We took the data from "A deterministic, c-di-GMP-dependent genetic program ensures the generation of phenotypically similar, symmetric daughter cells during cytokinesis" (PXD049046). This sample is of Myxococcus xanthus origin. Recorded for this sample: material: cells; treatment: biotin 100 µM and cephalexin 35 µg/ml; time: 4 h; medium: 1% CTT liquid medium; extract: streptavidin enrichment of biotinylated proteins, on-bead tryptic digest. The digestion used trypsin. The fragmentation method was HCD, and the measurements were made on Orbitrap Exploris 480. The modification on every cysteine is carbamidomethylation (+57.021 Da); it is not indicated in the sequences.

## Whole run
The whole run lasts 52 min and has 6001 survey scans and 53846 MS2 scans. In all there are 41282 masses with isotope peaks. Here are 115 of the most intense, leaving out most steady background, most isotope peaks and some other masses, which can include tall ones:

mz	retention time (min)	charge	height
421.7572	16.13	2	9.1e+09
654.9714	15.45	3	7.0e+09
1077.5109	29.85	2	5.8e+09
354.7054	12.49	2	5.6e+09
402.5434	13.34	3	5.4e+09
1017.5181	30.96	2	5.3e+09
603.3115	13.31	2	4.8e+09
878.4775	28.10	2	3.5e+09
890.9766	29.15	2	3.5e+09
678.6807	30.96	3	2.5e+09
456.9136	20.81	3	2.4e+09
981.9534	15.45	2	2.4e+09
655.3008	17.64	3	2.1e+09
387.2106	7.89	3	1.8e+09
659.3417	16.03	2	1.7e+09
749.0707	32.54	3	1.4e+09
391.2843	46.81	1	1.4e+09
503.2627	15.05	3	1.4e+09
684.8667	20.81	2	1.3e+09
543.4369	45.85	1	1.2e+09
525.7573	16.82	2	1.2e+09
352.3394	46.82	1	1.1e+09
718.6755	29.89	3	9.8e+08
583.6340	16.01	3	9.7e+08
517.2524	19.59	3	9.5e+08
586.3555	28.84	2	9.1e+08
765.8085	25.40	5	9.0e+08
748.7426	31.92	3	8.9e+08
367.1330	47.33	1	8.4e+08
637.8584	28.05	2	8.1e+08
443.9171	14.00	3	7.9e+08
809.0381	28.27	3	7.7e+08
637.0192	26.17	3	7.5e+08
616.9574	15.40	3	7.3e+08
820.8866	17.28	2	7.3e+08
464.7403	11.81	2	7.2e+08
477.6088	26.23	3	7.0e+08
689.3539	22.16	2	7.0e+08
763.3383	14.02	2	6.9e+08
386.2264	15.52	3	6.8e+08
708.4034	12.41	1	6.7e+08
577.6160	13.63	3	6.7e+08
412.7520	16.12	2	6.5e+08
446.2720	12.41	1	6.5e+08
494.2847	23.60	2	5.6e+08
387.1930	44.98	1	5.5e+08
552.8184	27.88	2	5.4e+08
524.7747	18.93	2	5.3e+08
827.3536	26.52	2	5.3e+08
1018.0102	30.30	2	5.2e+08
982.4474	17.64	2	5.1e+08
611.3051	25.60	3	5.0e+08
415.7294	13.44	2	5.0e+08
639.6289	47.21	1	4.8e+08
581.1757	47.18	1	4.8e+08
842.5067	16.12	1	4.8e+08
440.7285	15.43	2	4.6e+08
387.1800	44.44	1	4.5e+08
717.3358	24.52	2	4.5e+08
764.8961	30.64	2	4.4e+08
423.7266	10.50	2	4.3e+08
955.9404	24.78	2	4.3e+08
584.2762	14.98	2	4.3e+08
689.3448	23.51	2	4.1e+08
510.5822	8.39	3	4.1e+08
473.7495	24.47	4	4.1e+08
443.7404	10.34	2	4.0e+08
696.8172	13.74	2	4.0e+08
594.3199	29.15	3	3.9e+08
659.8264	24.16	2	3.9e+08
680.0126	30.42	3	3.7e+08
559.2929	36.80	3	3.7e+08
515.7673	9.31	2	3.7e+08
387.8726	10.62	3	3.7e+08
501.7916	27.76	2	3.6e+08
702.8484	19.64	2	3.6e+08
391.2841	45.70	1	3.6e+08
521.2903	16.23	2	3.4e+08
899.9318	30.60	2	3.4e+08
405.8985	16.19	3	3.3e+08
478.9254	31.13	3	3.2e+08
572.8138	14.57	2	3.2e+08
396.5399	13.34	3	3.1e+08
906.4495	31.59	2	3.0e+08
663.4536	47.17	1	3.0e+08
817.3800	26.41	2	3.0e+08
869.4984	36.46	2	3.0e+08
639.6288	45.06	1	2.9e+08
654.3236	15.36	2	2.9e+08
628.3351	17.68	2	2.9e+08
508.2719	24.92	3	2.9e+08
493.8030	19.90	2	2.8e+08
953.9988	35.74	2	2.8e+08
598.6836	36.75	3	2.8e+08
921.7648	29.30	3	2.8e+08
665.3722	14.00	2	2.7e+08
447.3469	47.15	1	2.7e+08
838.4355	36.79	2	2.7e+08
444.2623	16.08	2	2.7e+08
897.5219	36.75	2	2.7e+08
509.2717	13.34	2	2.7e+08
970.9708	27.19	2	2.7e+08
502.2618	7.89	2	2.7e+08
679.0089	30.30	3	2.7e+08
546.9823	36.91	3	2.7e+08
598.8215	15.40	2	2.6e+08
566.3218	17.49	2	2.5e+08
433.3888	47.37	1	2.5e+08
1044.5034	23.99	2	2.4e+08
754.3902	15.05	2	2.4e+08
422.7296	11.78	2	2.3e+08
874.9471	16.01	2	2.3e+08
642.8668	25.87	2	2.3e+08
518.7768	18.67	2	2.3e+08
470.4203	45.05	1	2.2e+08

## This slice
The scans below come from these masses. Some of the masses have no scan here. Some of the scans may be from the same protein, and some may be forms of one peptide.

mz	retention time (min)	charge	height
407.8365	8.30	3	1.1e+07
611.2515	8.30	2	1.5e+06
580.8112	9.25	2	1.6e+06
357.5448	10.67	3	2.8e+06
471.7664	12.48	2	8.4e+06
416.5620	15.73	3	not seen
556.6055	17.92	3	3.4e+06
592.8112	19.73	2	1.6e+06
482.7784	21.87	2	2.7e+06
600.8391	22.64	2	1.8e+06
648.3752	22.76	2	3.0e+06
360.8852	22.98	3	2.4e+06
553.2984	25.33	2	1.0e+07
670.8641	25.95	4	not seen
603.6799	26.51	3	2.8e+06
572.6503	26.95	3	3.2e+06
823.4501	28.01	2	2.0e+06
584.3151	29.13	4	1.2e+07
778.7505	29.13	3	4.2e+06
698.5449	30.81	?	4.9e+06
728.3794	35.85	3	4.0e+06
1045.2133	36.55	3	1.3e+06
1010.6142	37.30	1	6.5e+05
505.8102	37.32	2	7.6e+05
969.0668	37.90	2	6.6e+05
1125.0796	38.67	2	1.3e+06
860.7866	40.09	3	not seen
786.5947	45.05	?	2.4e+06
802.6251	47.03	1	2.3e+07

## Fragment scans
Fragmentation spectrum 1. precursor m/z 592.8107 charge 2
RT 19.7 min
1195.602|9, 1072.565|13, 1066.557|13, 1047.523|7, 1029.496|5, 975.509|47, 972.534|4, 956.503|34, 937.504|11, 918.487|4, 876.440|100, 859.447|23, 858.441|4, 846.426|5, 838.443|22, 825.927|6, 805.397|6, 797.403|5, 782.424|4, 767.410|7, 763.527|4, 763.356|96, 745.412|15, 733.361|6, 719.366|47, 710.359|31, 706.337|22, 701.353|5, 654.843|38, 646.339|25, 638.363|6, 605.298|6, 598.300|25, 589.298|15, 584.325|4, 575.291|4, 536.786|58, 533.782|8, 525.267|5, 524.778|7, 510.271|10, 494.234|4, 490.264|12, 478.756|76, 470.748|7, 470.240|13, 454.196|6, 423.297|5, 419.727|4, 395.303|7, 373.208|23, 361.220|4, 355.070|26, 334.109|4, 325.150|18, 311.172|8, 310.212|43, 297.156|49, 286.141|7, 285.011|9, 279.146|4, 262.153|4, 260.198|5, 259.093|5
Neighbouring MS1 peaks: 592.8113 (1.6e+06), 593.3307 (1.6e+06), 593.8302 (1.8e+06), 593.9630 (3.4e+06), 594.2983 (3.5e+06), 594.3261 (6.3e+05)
Peptide call: DIPNVGEEALK
Match probability: 99%
Peak identities: 478.76 (y9(2+)); 956.50 (y9); 646.34 (y6); 373.21 (y7(2+)); 859.45 (y8); 745.41 (y7); 470.24 (y9-NH3(2+)); 260.20 (y2)

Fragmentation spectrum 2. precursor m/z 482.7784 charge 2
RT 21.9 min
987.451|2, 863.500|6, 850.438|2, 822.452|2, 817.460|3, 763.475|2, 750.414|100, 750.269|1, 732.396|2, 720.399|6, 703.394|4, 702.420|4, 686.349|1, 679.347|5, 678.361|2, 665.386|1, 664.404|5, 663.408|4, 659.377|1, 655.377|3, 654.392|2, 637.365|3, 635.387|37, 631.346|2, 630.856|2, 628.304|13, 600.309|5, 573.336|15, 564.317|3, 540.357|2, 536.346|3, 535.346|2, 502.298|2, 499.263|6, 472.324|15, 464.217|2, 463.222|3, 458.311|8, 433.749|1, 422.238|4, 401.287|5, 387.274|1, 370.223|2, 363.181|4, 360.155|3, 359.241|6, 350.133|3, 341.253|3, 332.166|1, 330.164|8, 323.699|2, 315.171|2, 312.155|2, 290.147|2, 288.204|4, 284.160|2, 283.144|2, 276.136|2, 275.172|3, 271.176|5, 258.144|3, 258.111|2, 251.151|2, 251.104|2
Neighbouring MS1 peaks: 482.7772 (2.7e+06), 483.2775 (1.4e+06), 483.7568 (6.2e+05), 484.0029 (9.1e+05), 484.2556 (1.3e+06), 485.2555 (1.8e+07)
Peptide call: TLDYAIIR
Match probability: 99%
Peak identities: 750.41 (y6); 635.39 (y5); 472.32 (y4); 330.16 (b3); 863.50 (y7); 271.18 (y2-NH3); 401.29 (y3); 288.20 (y2); 350.13 (int(DYA)); 463.22 (int(LDYA)); 312.16 (b3-H2O)
Another precursor seems to contribute: VRENEPFDVALR/3 at m/z 482.26, with 359.24 (y3); 458.31 (y4); 499.26 (b4); 573.34 (y5); 628.30 (b5); 817.46 (y7); 987.45 (b8)

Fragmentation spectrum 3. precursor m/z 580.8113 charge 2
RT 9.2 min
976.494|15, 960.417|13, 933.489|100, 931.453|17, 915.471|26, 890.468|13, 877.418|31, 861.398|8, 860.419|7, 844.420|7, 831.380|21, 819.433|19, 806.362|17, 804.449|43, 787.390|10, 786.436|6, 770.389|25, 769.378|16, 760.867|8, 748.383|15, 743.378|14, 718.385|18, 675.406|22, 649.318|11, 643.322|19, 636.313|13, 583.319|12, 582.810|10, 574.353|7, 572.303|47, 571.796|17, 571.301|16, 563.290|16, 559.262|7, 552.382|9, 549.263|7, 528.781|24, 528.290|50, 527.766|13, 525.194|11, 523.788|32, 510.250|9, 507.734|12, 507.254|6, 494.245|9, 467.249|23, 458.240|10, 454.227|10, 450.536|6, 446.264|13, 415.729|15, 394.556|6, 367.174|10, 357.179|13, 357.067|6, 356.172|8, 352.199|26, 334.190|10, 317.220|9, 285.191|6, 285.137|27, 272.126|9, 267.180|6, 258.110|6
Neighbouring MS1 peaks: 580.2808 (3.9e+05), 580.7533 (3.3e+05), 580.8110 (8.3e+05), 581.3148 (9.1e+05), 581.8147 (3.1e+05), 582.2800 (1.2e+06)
Peptide call: NLEETKEAVK
Match probability: 99%
Peak identities: 933.49 (y8); 572.30 (precursor-NH3(2+)); 804.45 (y7); 523.79 (y9(2+)); 915.47 (y8-H2O); 467.25 (y8(2+)); 675.41 (y6); 446.26 (y4); 357.18 (b3); 458.24 (y8-H2O(2+)); 317.22 (y3); 574.35 (y5); 844.42 (b7); 786.44 (y7-H2O)
Another precursor seems to contribute: GKVEVTAADGSK/2 at m/z 581.31, with 285.19 (b3); 649.32 (y7); 748.38 (y8); 976.49 (y10)

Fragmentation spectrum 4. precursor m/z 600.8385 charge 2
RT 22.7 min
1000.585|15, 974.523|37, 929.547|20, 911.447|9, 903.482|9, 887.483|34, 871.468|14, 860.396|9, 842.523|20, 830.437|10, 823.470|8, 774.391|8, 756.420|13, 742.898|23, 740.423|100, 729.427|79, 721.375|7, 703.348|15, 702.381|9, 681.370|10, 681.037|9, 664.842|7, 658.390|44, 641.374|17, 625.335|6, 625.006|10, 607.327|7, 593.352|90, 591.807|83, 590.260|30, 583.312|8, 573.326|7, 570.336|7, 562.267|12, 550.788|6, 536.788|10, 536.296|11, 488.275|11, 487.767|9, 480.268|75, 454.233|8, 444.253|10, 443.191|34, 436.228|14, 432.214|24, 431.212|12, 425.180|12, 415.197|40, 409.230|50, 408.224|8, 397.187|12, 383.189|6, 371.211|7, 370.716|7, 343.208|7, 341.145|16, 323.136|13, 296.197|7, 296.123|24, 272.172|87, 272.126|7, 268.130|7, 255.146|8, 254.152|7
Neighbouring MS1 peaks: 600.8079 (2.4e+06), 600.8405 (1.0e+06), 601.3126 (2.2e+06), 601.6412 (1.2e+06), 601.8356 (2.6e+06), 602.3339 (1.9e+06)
Peptide call: EAASIAGLDVVR
Match probability: 90%
Peak identities: 729.43 (y7); 658.39 (y6); 929.55 (y9); 842.52 (y8); 641.37 (y6-NH3); 341.15 (b4-H2O); 1000.59 (y10); 488.28 (y4); 454.23 (b5-H2O); 272.13 (b3)

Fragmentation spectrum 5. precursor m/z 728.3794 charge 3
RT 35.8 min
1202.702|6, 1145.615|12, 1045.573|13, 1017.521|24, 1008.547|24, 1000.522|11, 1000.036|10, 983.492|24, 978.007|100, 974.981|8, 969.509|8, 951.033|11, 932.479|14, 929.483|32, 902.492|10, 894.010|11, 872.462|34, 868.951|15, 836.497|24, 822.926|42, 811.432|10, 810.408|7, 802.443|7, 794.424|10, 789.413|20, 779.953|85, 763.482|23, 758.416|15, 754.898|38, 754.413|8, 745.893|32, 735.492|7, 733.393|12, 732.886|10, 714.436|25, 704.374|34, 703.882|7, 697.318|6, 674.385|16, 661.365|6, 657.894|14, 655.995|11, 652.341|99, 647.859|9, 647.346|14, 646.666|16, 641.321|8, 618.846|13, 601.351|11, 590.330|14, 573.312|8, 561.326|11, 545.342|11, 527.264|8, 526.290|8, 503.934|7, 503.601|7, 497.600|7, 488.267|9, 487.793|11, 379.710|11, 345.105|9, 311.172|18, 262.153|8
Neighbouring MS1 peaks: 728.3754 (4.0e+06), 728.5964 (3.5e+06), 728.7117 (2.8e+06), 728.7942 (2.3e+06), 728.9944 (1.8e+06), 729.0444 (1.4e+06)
Peptide call: DIPNVGEEALKDLDESGIIR
Match probability: 99%
Peak identities: 978.01 (y18(2+)); 652.34 (y18(3+)); 822.93 (y15(2+)); 872.46 (y16(2+)); 929.48 (y17(2+)); 1017.52 (y9); 789.41 (y7); 311.17 (int(PNV)); 674.39 (y6); 1145.62 (y10); 545.34 (y5); 794.42 (y14(2+)); 902.49 (y8); 573.31 (y10(2+)); 641.32 (b12(2+))

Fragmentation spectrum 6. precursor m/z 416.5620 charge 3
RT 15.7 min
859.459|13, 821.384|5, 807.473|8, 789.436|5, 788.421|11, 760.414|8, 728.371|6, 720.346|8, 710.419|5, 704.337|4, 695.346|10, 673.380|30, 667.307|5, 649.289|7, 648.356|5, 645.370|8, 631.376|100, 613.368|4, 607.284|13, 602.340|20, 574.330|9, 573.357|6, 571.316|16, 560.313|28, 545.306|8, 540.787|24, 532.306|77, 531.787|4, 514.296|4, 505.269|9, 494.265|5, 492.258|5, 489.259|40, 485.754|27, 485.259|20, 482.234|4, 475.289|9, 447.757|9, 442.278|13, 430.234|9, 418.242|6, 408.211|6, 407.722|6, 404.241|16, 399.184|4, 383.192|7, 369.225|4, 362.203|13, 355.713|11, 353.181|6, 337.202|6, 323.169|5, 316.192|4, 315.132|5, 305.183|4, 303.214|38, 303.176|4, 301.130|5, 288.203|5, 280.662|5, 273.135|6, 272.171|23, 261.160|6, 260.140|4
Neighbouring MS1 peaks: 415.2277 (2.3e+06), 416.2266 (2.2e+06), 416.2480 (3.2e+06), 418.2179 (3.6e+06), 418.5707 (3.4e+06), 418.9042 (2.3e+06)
Peptide call: FLQADIAADKR
Match probability: 99%
Peak identities: 303.21 (y2); 560.31 (y5); 485.75 (y9-NH3(2+)); 485.26 (y9-H2O(2+)); 859.46 (y8); 788.42 (y7); 430.23 (y8(2+)); 418.24 (y3); 261.16 (b2); 337.20 (y6(2+)); 494.27 (y9(2+)); 315.13 (int(QAD)); 280.66 (y5(2+))
Another precursor seems to contribute: ASALWQR/2 at m/z 416.23, with 303.18 (y2); 489.26 (y3); 602.34 (y4); 673.38 (y5); 760.41 (y6)

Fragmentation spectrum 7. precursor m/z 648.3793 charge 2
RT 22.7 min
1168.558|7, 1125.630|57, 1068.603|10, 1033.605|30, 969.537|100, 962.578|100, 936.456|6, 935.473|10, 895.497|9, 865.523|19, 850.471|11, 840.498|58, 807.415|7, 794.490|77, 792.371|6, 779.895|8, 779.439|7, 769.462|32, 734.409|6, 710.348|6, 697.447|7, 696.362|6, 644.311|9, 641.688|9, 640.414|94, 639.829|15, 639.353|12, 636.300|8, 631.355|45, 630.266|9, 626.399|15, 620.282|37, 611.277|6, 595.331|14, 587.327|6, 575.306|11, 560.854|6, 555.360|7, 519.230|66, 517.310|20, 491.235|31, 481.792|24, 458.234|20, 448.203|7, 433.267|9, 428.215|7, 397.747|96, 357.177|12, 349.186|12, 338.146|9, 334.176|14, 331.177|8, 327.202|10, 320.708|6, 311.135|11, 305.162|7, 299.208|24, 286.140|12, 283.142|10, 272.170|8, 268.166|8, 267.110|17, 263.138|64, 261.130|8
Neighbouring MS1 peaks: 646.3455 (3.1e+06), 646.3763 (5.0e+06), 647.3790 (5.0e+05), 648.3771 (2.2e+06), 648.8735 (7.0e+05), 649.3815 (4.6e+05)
Peptide call: VYAPAPAAVALPR
Match probability: 99%
Peak identities: 962.58 (y10); 397.75 (y8(2+)); 794.49 (y8); 263.14 (b2); 1033.61 (y11); 481.79 (y10(2+)); 517.31 (y11(2+)); 865.52 (y9); 626.40 (y6); 334.18 (b3); 433.27 (y9(2+)); 272.17 (y2); 555.36 (y5)

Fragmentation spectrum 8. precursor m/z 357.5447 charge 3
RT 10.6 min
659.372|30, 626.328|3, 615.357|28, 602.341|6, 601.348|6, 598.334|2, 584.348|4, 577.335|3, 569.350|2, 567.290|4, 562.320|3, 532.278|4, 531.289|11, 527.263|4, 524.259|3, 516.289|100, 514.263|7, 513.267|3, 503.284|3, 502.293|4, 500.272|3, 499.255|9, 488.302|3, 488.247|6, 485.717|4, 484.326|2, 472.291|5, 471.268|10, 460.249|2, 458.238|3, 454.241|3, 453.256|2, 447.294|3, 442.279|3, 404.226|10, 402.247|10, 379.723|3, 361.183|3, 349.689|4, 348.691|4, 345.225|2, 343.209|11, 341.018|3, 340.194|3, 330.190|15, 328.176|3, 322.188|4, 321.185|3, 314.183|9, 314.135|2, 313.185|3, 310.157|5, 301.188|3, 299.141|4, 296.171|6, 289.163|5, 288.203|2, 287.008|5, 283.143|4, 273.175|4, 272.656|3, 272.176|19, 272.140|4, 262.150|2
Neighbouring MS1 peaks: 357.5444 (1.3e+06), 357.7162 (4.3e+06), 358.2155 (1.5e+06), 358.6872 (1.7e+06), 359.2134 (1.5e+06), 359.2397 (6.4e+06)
Peptide call: ALGAVPDTAKK
Match probability: 90%
Peak identities: 659.37 (y6); 330.19 (y6(2+)); 296.17 (y9(3+)); 313.19 (b4); 321.19 (y6-H2O(2+)); 379.72 (y7(2+)); 447.29 (y4); 272.66 (y5-H2O(2+)); 562.32 (y5)

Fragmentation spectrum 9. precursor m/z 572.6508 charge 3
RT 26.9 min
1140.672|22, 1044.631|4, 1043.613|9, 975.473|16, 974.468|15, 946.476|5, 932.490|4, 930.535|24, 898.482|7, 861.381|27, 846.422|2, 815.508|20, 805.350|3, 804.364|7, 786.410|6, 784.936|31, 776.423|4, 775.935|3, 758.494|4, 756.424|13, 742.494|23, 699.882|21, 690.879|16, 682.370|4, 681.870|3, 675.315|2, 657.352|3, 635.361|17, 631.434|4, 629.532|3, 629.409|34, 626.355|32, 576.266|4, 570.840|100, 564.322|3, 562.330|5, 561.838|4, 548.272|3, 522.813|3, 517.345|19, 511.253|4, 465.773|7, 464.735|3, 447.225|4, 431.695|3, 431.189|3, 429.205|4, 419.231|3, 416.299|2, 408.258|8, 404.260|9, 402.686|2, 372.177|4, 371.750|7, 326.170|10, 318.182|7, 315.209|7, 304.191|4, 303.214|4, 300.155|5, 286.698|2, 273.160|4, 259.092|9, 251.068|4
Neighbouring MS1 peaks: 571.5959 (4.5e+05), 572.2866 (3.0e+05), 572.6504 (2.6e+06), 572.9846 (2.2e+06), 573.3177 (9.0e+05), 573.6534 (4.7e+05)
Peptide call: FGLEEPLDGQILTKR
Match probability: 99%
Peak identities: 570.84 (y10(2+)); 626.36 (y11-H2O(2+)); 784.94 (y14(2+)); 930.54 (y8); 1140.67 (y10); 699.88 (y12(2+)); 815.51 (y7); 517.35 (y4); 635.36 (y11(2+)); 690.88 (y12-H2O(2+)); 756.42 (y13(2+)); 326.17 (int(PLD)); 404.26 (y3); 1043.61 (y9); 259.09 (int(EE)); 408.26 (y7(2+)); 465.77 (y8(2+)); 318.18 (b3); 786.41 (b7); 562.33 (y10-NH3(2+)); 300.16 (int(GLE)); 576.27 (b5); 758.49 (y6); 372.18 (int(LEE)); 561.84 (y10-H2O(2+)); 776.42 (y14-NH3(2+)); 511.25 (int(PLDGQ)); 303.21 (y2); 447.23 (b4); 775.94 (y14-H2O(2+)); 419.23 (a4); 548.27 (a5)
Another precursor seems to contribute: ERFNAGEGIIGGVLKR/3 at m/z 572.66, with 416.30 (y3); 629.41 (y6); 742.49 (y7); 804.36 (b7); 861.38 (b8); 974.47 (b9)

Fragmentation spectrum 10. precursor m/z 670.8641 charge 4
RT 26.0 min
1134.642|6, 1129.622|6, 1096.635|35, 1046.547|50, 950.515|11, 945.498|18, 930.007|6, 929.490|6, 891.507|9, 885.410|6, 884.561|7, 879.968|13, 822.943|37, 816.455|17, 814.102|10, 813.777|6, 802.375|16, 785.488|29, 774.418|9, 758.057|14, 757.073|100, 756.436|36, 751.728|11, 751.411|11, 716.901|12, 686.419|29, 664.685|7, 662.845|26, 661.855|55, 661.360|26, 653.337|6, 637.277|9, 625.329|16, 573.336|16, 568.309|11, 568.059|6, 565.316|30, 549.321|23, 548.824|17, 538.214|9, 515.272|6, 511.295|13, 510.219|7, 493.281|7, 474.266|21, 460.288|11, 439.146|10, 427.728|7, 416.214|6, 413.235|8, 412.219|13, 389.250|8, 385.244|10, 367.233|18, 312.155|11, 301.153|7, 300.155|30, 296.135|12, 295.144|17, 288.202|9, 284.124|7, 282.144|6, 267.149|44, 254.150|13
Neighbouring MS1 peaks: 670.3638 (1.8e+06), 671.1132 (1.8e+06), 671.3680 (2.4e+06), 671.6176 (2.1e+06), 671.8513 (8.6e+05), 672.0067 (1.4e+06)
Peptide call: ELGIPADKVNPNGGAIALGHPLGVSGAR
Match probability: 90%
Peak identities: 756.44 (y8); 300.16 (b3); 716.90 (y16(2+)); 950.52 (y10); 385.24 (a4); 413.24 (b4); 282.14 (b3-H2O); 653.34 (b13(2+)); 1134.64 (y12)
Another precursor seems to contribute: QDPDVVLVGELR/2 at m/z 670.36, with 288.20 (y2); 474.27 (y4); 573.34 (y5); 686.42 (y6); 785.49 (y7); 884.56 (y8); 1096.64 (y10)

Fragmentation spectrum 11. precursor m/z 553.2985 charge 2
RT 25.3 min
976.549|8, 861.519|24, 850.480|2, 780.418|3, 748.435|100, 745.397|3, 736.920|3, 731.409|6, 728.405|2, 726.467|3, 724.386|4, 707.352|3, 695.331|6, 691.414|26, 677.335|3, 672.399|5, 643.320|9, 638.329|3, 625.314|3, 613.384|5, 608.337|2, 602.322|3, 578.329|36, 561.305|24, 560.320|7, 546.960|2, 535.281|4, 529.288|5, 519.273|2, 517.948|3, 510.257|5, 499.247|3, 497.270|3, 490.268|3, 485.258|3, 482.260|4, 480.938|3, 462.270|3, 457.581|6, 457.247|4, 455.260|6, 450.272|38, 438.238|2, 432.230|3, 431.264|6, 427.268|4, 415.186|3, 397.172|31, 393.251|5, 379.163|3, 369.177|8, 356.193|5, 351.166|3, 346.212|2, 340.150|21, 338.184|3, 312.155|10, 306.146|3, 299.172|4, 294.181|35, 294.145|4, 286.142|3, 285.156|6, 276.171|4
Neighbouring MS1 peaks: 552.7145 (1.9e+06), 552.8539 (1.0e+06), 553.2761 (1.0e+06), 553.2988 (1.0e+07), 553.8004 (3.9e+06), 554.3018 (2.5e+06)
Peptide call: EDLGLQGVFK
Match probability: 99%
Peak identities: 748.44 (y7); 450.27 (y4); 578.33 (y5); 294.18 (y2); 397.17 (b4-H2O); 691.41 (y6); 561.31 (y5-NH3); 861.52 (y8); 340.15 (b3-H2O); 976.55 (y9); 731.41 (y7-NH3); 695.33 (b7-H2O); 431.26 (y8(2+)); 285.16 (int(QGV)); 356.19 (int(GLQG)); 510.26 (b5-H2O); 393.25 (y3); 299.17 (int(GLQ)); 276.17 (y2-H2O); 286.14 (int(DLG)); 415.19 (b4); 346.21 (y6(2+))

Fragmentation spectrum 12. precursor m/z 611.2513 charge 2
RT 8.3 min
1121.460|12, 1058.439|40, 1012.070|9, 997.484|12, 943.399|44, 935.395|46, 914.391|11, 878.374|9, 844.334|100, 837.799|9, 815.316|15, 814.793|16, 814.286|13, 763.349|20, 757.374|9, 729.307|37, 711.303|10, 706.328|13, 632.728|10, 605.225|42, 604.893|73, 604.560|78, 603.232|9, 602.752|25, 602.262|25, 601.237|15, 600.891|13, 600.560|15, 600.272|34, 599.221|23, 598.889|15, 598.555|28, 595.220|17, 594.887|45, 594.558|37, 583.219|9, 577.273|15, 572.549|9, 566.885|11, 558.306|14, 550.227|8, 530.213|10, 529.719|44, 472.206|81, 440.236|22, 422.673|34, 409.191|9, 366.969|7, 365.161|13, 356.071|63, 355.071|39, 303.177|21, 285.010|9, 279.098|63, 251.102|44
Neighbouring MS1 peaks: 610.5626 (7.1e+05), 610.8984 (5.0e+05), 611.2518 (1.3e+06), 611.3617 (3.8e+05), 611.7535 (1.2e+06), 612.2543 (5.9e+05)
Peptide call: YDVDECHQR
Match probability: 99%
Peak identities: 844.33 (y6); 472.21 (y7(2+)); 279.10 (b2); 943.40 (y7); 251.10 (a2); 529.72 (y8(2+)); 1058.44 (y8); 729.31 (y5); 600.27 (y4); 422.67 (y6(2+)); 440.24 (y3); 303.18 (y2); 365.16 (y5(2+)); 711.30 (y5-H2O)

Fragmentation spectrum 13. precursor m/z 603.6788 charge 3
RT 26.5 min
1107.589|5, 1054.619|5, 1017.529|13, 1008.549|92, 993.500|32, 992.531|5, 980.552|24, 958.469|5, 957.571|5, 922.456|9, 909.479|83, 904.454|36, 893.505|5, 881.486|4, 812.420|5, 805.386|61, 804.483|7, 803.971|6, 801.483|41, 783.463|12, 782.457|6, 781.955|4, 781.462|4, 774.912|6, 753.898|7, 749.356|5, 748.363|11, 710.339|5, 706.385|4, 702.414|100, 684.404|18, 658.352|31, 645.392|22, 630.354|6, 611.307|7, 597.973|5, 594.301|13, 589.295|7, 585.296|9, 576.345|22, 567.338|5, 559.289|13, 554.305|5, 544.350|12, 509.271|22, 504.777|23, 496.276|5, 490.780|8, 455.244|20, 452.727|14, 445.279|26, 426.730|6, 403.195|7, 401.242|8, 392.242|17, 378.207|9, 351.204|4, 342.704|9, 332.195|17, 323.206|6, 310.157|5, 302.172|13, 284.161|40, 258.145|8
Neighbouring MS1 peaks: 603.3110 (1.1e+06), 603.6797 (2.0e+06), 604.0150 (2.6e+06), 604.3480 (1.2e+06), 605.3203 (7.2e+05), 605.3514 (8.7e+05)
Peptide call: DSSLRVPPGVVGTVINAK
Match probability: 99%
Peak identities: 702.41 (y7); 1008.55 (b10); 909.48 (b9); 801.48 (y8); 658.35 (b6); 445.28 (y4); 980.55 (a10); 504.78 (b10(2+)); 576.35 (y12(2+)); 645.39 (y6); 455.24 (b9(2+)); 684.40 (y7-H2O); 392.24 (y8-H2O(2+)); 332.20 (y3); 559.29 (b5); 783.46 (y8-H2O); 544.35 (y5); 378.21 (b7(2+)); 342.70 (y7-H2O(2+)); 401.24 (y8(2+)); 258.15 (int(VGT)); 803.97 (y16(2+)); 630.35 (a6); 426.73 (b8(2+)); 323.21 (y6(2+)); 957.57 (y10); 567.34 (y12-H2O(2+)); 554.31 (b11(2+)); 1054.62 (y11); 881.49 (a9); 351.20 (int(VPPG))
Another precursor seems to contribute: STLVGHDTFTK/2 at m/z 603.31, with 302.17 (b3); 496.28 (y4); 611.31 (y5); 748.36 (y6); 805.39 (y7); 904.45 (y8); 958.47 (b9)

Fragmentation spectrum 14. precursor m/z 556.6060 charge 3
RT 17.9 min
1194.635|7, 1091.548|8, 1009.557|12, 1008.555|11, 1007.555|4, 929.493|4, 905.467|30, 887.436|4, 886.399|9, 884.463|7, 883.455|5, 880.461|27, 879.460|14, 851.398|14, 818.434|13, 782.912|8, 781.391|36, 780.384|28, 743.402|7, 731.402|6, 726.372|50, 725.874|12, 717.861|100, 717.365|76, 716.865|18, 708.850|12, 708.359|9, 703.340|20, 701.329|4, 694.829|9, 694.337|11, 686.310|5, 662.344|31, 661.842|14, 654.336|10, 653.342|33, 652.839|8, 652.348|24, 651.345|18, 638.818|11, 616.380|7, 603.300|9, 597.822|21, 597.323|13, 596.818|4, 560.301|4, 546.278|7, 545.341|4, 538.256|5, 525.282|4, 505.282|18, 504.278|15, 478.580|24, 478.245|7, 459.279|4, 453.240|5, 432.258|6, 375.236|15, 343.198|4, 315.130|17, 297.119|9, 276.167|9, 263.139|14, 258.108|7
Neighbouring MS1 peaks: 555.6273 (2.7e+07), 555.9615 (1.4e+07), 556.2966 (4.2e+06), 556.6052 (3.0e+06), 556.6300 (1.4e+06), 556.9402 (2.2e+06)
Peptide call: YVEANWSSDAIKER
Match probability: 99%
Peak identities: 905.47 (y8); 703.34 (y12(2+)); 263.14 (b2); 818.43 (y7); 694.34 (y12-H2O(2+)); 638.82 (y11(2+)); 694.83 (y12-NH3(2+)); 603.30 (y10(2+)); 1091.55 (y9); 546.28 (y9(2+)); 616.38 (y5); 432.26 (y3); 731.40 (y6); 453.24 (y8(2+)); 545.34 (y4)
Another precursor seems to contribute: TLQEGQKVEFEVTR/3 at m/z 555.29, with 276.17 (y2); 343.20 (b3); 375.24 (y3); 504.28 (y4); 651.35 (y5); 780.38 (y6); 879.46 (y7); 1007.56 (y8)

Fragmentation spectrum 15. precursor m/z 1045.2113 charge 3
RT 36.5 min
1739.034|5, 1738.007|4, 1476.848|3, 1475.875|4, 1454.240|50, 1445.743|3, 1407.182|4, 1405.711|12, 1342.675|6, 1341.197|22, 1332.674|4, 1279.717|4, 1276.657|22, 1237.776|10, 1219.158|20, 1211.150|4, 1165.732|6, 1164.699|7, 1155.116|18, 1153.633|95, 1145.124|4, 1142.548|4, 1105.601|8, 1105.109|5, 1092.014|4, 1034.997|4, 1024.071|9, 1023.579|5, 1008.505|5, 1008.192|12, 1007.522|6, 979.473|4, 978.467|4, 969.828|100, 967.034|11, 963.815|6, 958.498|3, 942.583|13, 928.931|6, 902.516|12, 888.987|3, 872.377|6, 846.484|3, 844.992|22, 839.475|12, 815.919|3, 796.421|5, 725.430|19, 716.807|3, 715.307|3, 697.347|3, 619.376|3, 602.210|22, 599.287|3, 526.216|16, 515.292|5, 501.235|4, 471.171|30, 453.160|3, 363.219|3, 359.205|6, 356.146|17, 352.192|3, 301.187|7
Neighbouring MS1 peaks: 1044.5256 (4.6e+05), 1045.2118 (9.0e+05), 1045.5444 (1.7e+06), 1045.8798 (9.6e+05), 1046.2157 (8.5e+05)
Peptide call: ILPEEDMPYLEDGRPVDIVLNPLGVPSR
Match probability: 99%
Peak identities: 969.83 (y26(3+)); 1153.63 (y21(2+)); 1454.24 (y26(2+)); 471.17 (int(PEED)); 844.99 (y16(2+)); 1276.66 (y23(2+)); 1341.20 (y24(2+)); 1219.16 (y22(2+)); 725.43 (y7); 356.15 (int(PEE)); 1405.71 (y25(2+)); 902.52 (y17(2+)); 839.48 (y8); 967.03 (y18(2+)); 1105.60 (y20(2+) iso1); 1164.70 (y11); 1007.52 (y27(3+)); 359.21 (y3); 1023.58 (y19(2+)); 1105.11 (y20(2+)); 515.29 (y5); 1475.88 (y14); 1332.67 (y24-NH3(2+)); 1279.72 (y12); 1145.12 (y21-NH3(2+)); 1445.74 (y26-NH3(2+)); 363.22 (y7(2+)); 958.50 (y18-NH3(2+)); 697.35 (b6)

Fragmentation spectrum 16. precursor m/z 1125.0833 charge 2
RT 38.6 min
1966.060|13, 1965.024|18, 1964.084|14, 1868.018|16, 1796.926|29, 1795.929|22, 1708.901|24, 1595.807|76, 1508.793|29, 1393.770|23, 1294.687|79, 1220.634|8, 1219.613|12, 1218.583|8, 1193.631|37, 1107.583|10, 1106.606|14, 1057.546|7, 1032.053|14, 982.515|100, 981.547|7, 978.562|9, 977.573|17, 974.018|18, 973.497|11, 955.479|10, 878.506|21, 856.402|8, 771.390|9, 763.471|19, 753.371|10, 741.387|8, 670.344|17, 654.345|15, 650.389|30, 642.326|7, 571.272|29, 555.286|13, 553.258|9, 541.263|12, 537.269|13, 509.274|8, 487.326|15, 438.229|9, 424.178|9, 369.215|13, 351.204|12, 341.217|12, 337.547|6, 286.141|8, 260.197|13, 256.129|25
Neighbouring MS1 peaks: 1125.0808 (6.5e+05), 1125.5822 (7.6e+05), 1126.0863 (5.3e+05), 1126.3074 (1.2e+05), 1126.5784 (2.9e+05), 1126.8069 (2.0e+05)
Peptide call: ADVPASLSDVTSEVDIYNLLK
Match probability: 99%
Peak identities: 982.52 (y18(2+)); 1294.69 (y11); 1595.81 (y14); 1193.63 (y10); 650.39 (y5); 1508.79 (y13); 1796.93 (y16 iso1); 571.27 (int(PASLSD)); 256.13 (int(PAS)); 1708.90 (y15); 1393.77 (y12); 1795.93 (y16); 878.51 (y7); 763.47 (y6); 974.02 (y18-NH3(2+)); 977.57 (y8); 487.33 (y4); 654.35 (b7); 1106.61 (y9); 1032.05 (y19(2+)); 369.22 (int(PASL)); 260.20 (y2); 341.22 (int(NLL)); 541.26 (b6); 973.50 (y18-H2O(2+)); 955.48 (b10); 286.14 (b3); 856.40 (b9); 741.39 (b8)

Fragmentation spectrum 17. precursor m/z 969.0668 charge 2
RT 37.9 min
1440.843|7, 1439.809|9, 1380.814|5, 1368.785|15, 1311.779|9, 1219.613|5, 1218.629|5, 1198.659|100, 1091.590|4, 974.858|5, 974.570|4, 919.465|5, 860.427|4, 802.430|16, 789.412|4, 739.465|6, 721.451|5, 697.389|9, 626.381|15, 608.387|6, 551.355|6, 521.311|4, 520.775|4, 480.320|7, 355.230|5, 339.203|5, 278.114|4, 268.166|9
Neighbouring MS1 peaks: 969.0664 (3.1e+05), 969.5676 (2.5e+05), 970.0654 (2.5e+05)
Peptide call: VATLLAGLPVTVPAMTINR
Match probability: 90%
Peak identities: 1198.66 (y11); 802.43 (y7); 1368.79 (y13); 626.38 (b7); 1439.81 (y14); 268.17 (int(GLP)); 480.32 (b5-H2O); 551.36 (b6-H2O); 739.47 (b8); 608.39 (b7-H2O); 339.20 (int(AGLP)); 721.45 (b8-H2O)

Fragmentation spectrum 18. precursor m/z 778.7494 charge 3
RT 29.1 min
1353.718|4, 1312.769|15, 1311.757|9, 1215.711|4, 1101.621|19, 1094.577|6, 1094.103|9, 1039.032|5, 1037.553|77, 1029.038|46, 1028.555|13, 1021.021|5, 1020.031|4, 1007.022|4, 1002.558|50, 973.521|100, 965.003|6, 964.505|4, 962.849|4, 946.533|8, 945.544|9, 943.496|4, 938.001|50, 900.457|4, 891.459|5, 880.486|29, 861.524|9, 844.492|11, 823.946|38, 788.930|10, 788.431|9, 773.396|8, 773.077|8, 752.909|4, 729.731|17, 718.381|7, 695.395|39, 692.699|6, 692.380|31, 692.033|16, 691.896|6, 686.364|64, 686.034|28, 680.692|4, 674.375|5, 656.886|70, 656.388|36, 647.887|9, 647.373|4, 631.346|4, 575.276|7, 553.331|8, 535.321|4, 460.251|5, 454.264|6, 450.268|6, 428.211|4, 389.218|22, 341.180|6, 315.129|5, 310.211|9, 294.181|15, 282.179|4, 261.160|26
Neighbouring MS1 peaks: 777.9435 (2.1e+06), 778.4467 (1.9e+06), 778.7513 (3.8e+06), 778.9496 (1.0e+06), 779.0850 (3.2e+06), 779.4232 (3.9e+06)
Against scan 6, this peptide measures about 1086.56 Da heavier. The peaks in common include scan 6's b2. Moved by the same mass, divided by the ion's charge: that scan's y5(2+) to 823.95 (y15(2+) here), y6(2+) to 880.49 (y16(2+) here), y8(2+) to 973.52 (y18(2+) here), y9(2+) to 1037.55 (y19(2+) here).
Peptide call: FLQADIAADKREDLGLQGVFK
Match probability: 99%
Peak identities: 973.52 (y18(2+)); 1037.55 (y19(2+)); 938.00 (y17(2+)); 1029.04 (y19-NH3(2+)); 695.40 (y12(2+)); 823.95 (y15(2+)); 880.49 (y16(2+)); 261.16 (b2); 389.22 (b3); 729.73 (y20(3+)); 692.03 (y19(3+)); 294.18 (y2); 1028.56 (y19-H2O(2+)); 844.49 (y8-NH3); 788.93 (y14(2+) iso1); 861.52 (y8); 788.43 (y14(2+)); 1094.10 (y20(2+)); 773.08 (precursor-NH3(3+)); 575.28 (b5); 1094.58 (b20(2+)); 965.00 (y18-NH3(2+)); 450.27 (y4); 1021.02 (b19(2+)); 315.13 (int(QAD)); 674.38 (y6-NH3); 460.25 (b4); 631.35 (y11(2+)); 752.91 (y13(2+)); 428.21 (int(LQAD)); 964.51 (y18-H2O(2+))
Another precursor seems to contribute: TAAPLVGTGIESIVAR/2 at m/z 777.94, with 341.18 (b4); 454.26 (b5); 553.33 (b6); 1002.56 (y10); 1101.62 (y11); 1311.76 (y13)

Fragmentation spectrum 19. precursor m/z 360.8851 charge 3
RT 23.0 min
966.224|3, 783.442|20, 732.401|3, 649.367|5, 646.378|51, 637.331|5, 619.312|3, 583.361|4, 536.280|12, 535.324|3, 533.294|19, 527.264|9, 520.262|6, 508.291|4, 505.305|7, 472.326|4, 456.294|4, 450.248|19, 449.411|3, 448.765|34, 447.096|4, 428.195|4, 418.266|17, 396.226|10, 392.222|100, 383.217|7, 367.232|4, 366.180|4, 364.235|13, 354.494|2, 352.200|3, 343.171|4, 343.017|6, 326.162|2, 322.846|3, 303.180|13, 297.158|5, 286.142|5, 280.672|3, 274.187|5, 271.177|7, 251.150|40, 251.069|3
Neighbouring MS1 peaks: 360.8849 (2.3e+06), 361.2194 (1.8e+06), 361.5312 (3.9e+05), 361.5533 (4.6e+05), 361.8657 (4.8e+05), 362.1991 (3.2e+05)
Peptide call: ALIHLDGLTK
Match probability: 99%
Peak identities: 392.22 (y7(2+)); 646.38 (y6); 251.15 (int(IH)); 448.77 (y8(2+)); 783.44 (y7); 533.29 (y5); 418.27 (y4); 364.24 (int(LIH)); 505.31 (y9(2+)); 383.22 (y7-H2O(2+)); 286.14 (int(LDG)); 366.18 (int(HLD))

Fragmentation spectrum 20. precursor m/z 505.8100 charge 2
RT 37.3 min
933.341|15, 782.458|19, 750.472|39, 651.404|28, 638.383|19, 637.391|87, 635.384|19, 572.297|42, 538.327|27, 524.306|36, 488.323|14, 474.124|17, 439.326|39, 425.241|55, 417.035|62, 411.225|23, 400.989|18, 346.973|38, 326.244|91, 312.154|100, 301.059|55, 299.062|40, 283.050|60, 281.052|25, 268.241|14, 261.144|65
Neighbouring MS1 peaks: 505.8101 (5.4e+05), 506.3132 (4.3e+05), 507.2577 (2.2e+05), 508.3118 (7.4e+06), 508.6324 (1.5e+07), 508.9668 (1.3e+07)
Peptide call: VLLLPDVLE
Match probability: 98%
Peak identities: 312.15 (int(PDV)); 326.24 (b3); 261.14 (y2); 425.24 (int(LPDV)); 572.30 (y5); 750.47 (b7); 439.33 (b4); 651.40 (b6)

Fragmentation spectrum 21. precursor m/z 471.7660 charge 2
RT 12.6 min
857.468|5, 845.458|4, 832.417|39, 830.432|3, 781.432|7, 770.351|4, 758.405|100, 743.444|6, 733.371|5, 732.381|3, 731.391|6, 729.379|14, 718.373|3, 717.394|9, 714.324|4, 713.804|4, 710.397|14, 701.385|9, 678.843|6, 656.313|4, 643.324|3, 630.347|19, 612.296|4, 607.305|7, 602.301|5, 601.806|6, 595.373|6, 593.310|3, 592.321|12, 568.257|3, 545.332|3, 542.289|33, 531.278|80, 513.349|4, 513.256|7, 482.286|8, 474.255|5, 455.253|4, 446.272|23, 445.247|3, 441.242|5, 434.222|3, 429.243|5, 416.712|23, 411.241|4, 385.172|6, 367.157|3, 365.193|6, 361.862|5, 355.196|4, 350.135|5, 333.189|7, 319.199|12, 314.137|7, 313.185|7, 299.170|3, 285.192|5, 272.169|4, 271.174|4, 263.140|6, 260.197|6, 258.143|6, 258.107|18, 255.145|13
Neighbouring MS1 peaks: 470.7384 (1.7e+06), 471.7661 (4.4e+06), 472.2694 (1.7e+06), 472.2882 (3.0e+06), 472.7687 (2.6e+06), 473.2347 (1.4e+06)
Against scan 8, this peptide measures about 128.09 Da lighter. Shared peaks include that scan's b4. Moved by the same mass: that scan's y4 to 319.20 (y3 here), y5 to 434.22 (y4 here), y6 to 531.28 (y5 here).
Peptide call: ALGAVPDTAK
Match probability: 99%
Peak identities: 758.41 (y8); 531.28 (y5); 630.35 (y6); 319.20 (y3); 701.39 (y7); 313.19 (b4); 314.14 (int(PDT)); 385.17 (int(PDTA)); 285.19 (a4); 434.22 (y4)
Another precursor seems to contribute: YADLAVHR/2 at m/z 472.75, with 350.14 (b3); 482.29 (y4); 710.40 (y6); 781.43 (y7)

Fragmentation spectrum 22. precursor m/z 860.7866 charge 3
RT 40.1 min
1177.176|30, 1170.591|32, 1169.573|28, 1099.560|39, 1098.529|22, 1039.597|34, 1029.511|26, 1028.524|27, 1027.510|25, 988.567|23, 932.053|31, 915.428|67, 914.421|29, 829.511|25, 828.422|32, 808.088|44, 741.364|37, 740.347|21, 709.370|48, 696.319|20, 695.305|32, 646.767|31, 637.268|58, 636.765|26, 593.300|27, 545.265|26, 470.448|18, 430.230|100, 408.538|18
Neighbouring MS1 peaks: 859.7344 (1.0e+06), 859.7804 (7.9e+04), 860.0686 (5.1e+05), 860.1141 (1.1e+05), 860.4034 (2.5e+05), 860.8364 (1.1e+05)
Peptide call: none found

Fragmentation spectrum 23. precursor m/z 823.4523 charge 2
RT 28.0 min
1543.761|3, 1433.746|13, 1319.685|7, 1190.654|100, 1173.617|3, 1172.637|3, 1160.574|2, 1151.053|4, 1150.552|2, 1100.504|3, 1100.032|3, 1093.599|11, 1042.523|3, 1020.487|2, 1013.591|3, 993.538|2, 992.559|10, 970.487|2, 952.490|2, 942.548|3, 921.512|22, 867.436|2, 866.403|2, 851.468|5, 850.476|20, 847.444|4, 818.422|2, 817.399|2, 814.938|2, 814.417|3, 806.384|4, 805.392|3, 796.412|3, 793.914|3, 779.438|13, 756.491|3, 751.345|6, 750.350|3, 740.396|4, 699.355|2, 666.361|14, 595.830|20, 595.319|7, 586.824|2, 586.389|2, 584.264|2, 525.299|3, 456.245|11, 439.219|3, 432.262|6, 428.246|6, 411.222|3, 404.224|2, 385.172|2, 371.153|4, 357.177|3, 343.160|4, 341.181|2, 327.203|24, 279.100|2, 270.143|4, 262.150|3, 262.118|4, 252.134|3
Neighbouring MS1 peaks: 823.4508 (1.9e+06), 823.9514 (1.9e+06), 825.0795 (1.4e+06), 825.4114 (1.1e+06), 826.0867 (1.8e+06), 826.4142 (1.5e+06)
Peptide call: LVNEPTAAALAYGLSR
Match probability: 99%
Peak identities: 1190.65 (y12); 327.20 (b3); 921.51 (y9); 850.48 (y8); 595.83 (y12(2+)); 666.36 (y6); 1433.75 (y14); 779.44 (y7); 456.25 (b4); 1093.60 (y11); 992.56 (y10); 1319.69 (y13); 595.32 (y5); 432.26 (y4); 270.14 (int(PTA)); 343.16 (int(VNE)); 262.15 (y2); 252.13 (int(PTA-H2O)); 525.30 (int(PTAAAL)); 439.22 (b4-NH3); 1173.62 (y12-NH3); 796.41 (b8); 1172.64 (y12-H2O); 341.18 (int(PTAA)); 586.82 (y12-H2O(2+)); 814.94 (precursor-NH3(2+))

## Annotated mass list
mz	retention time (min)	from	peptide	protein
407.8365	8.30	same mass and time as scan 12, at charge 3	YDVDECHQR	rpoB
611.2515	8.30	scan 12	YDVDECHQR	rpoB
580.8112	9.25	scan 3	NLEETKEAVK	rpoB
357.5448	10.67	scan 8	ALGAVPDTAKK	rpoB
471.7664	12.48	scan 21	ALGAVPDTAK	rpoB
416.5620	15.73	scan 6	FLQADIAADKR	rpoB
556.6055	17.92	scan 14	YVEANWSSDAIKER	rpoB
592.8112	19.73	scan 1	DIPNVGEEALK	rpoB
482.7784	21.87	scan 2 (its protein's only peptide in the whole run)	TLDYAIIR	Serine protease (A0A7Y4IE31) (rests on one peptide)
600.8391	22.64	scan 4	EAASIAGLDVVR	Hsp70 family protein (A0A7Y4IEB0)
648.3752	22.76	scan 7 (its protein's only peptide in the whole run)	VYAPAPAAVALPR	Oxidoreductase, FAD-binding (Q1CYP2) (rests on one peptide)
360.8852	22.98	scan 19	ALIHLDGLTK	ABC transporter ATP-binding protein (A0A4Y6BD15)
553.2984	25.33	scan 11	EDLGLQGVFK	rpoB
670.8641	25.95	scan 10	ELGIPADKVNPNGGAIALGHPLGVSGAR	acetyl-CoA C-acyltransferase (A0AAE6G3T4)
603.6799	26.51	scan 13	DSSLRVPPGVVGTVINAK	rpoB
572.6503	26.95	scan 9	FGLEEPLDGQILTKR	rpoB
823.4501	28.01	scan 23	LVNEPTAAALAYGLSR	Hsp70 family protein (A0A7Y4IEB0)
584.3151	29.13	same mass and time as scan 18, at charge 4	FLQADIAADKREDLGLQGVFK	rpoB
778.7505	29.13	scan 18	FLQADIAADKREDLGLQGVFK	rpoB
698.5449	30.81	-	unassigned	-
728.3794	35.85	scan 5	DIPNVGEEALKDLDESGIIR	rpoB
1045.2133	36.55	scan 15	ILPEEDMPYLEDGRPVDIVLNPLGVPSR	rpoB
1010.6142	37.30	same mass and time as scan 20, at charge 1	VLLLPDVLE	AsnC-like
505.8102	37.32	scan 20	VLLLPDVLE	AsnC-like
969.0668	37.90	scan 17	VATLLAGLPVTVPAMTINR	acetyl-CoA C-acyltransferase (A0AAE6G3T4)
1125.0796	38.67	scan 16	ADVPASLSDVTSEVDIYNLLK	rpoB
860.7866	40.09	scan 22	unassigned	-
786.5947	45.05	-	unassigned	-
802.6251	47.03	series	likely a PEG-type polymer or detergent, one of a series with steps of C2H4O	-

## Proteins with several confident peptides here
- Scans 1, 3, 5, 6, 8, 9, 11, 12, 13, 14, 15, 16, 18 and 21: 14 peptides of DNA-directed RNA polymerase subunit beta (rpoB, Q1D7U3). These scans cover residues 38-58, 84-92, 218-228, 431-445, 758-778, 876-895, 938-955, 1058-1067, 1120-1147 and 1172-1185 of its 1408 residues.
- Scans 4 and 23: 2 peptides of Hsp70 family protein (HNV28_03860, A0A7Y4IEB0). These scans cover residues 157-184 of its 608 residues.
- Scans 10 and 17: 2 peptides of acetyl-CoA C-acyltransferase (BHS09_25745, A0AAE6G3T4). These scans cover residues 72-90 and 326-353 of its 390 residues.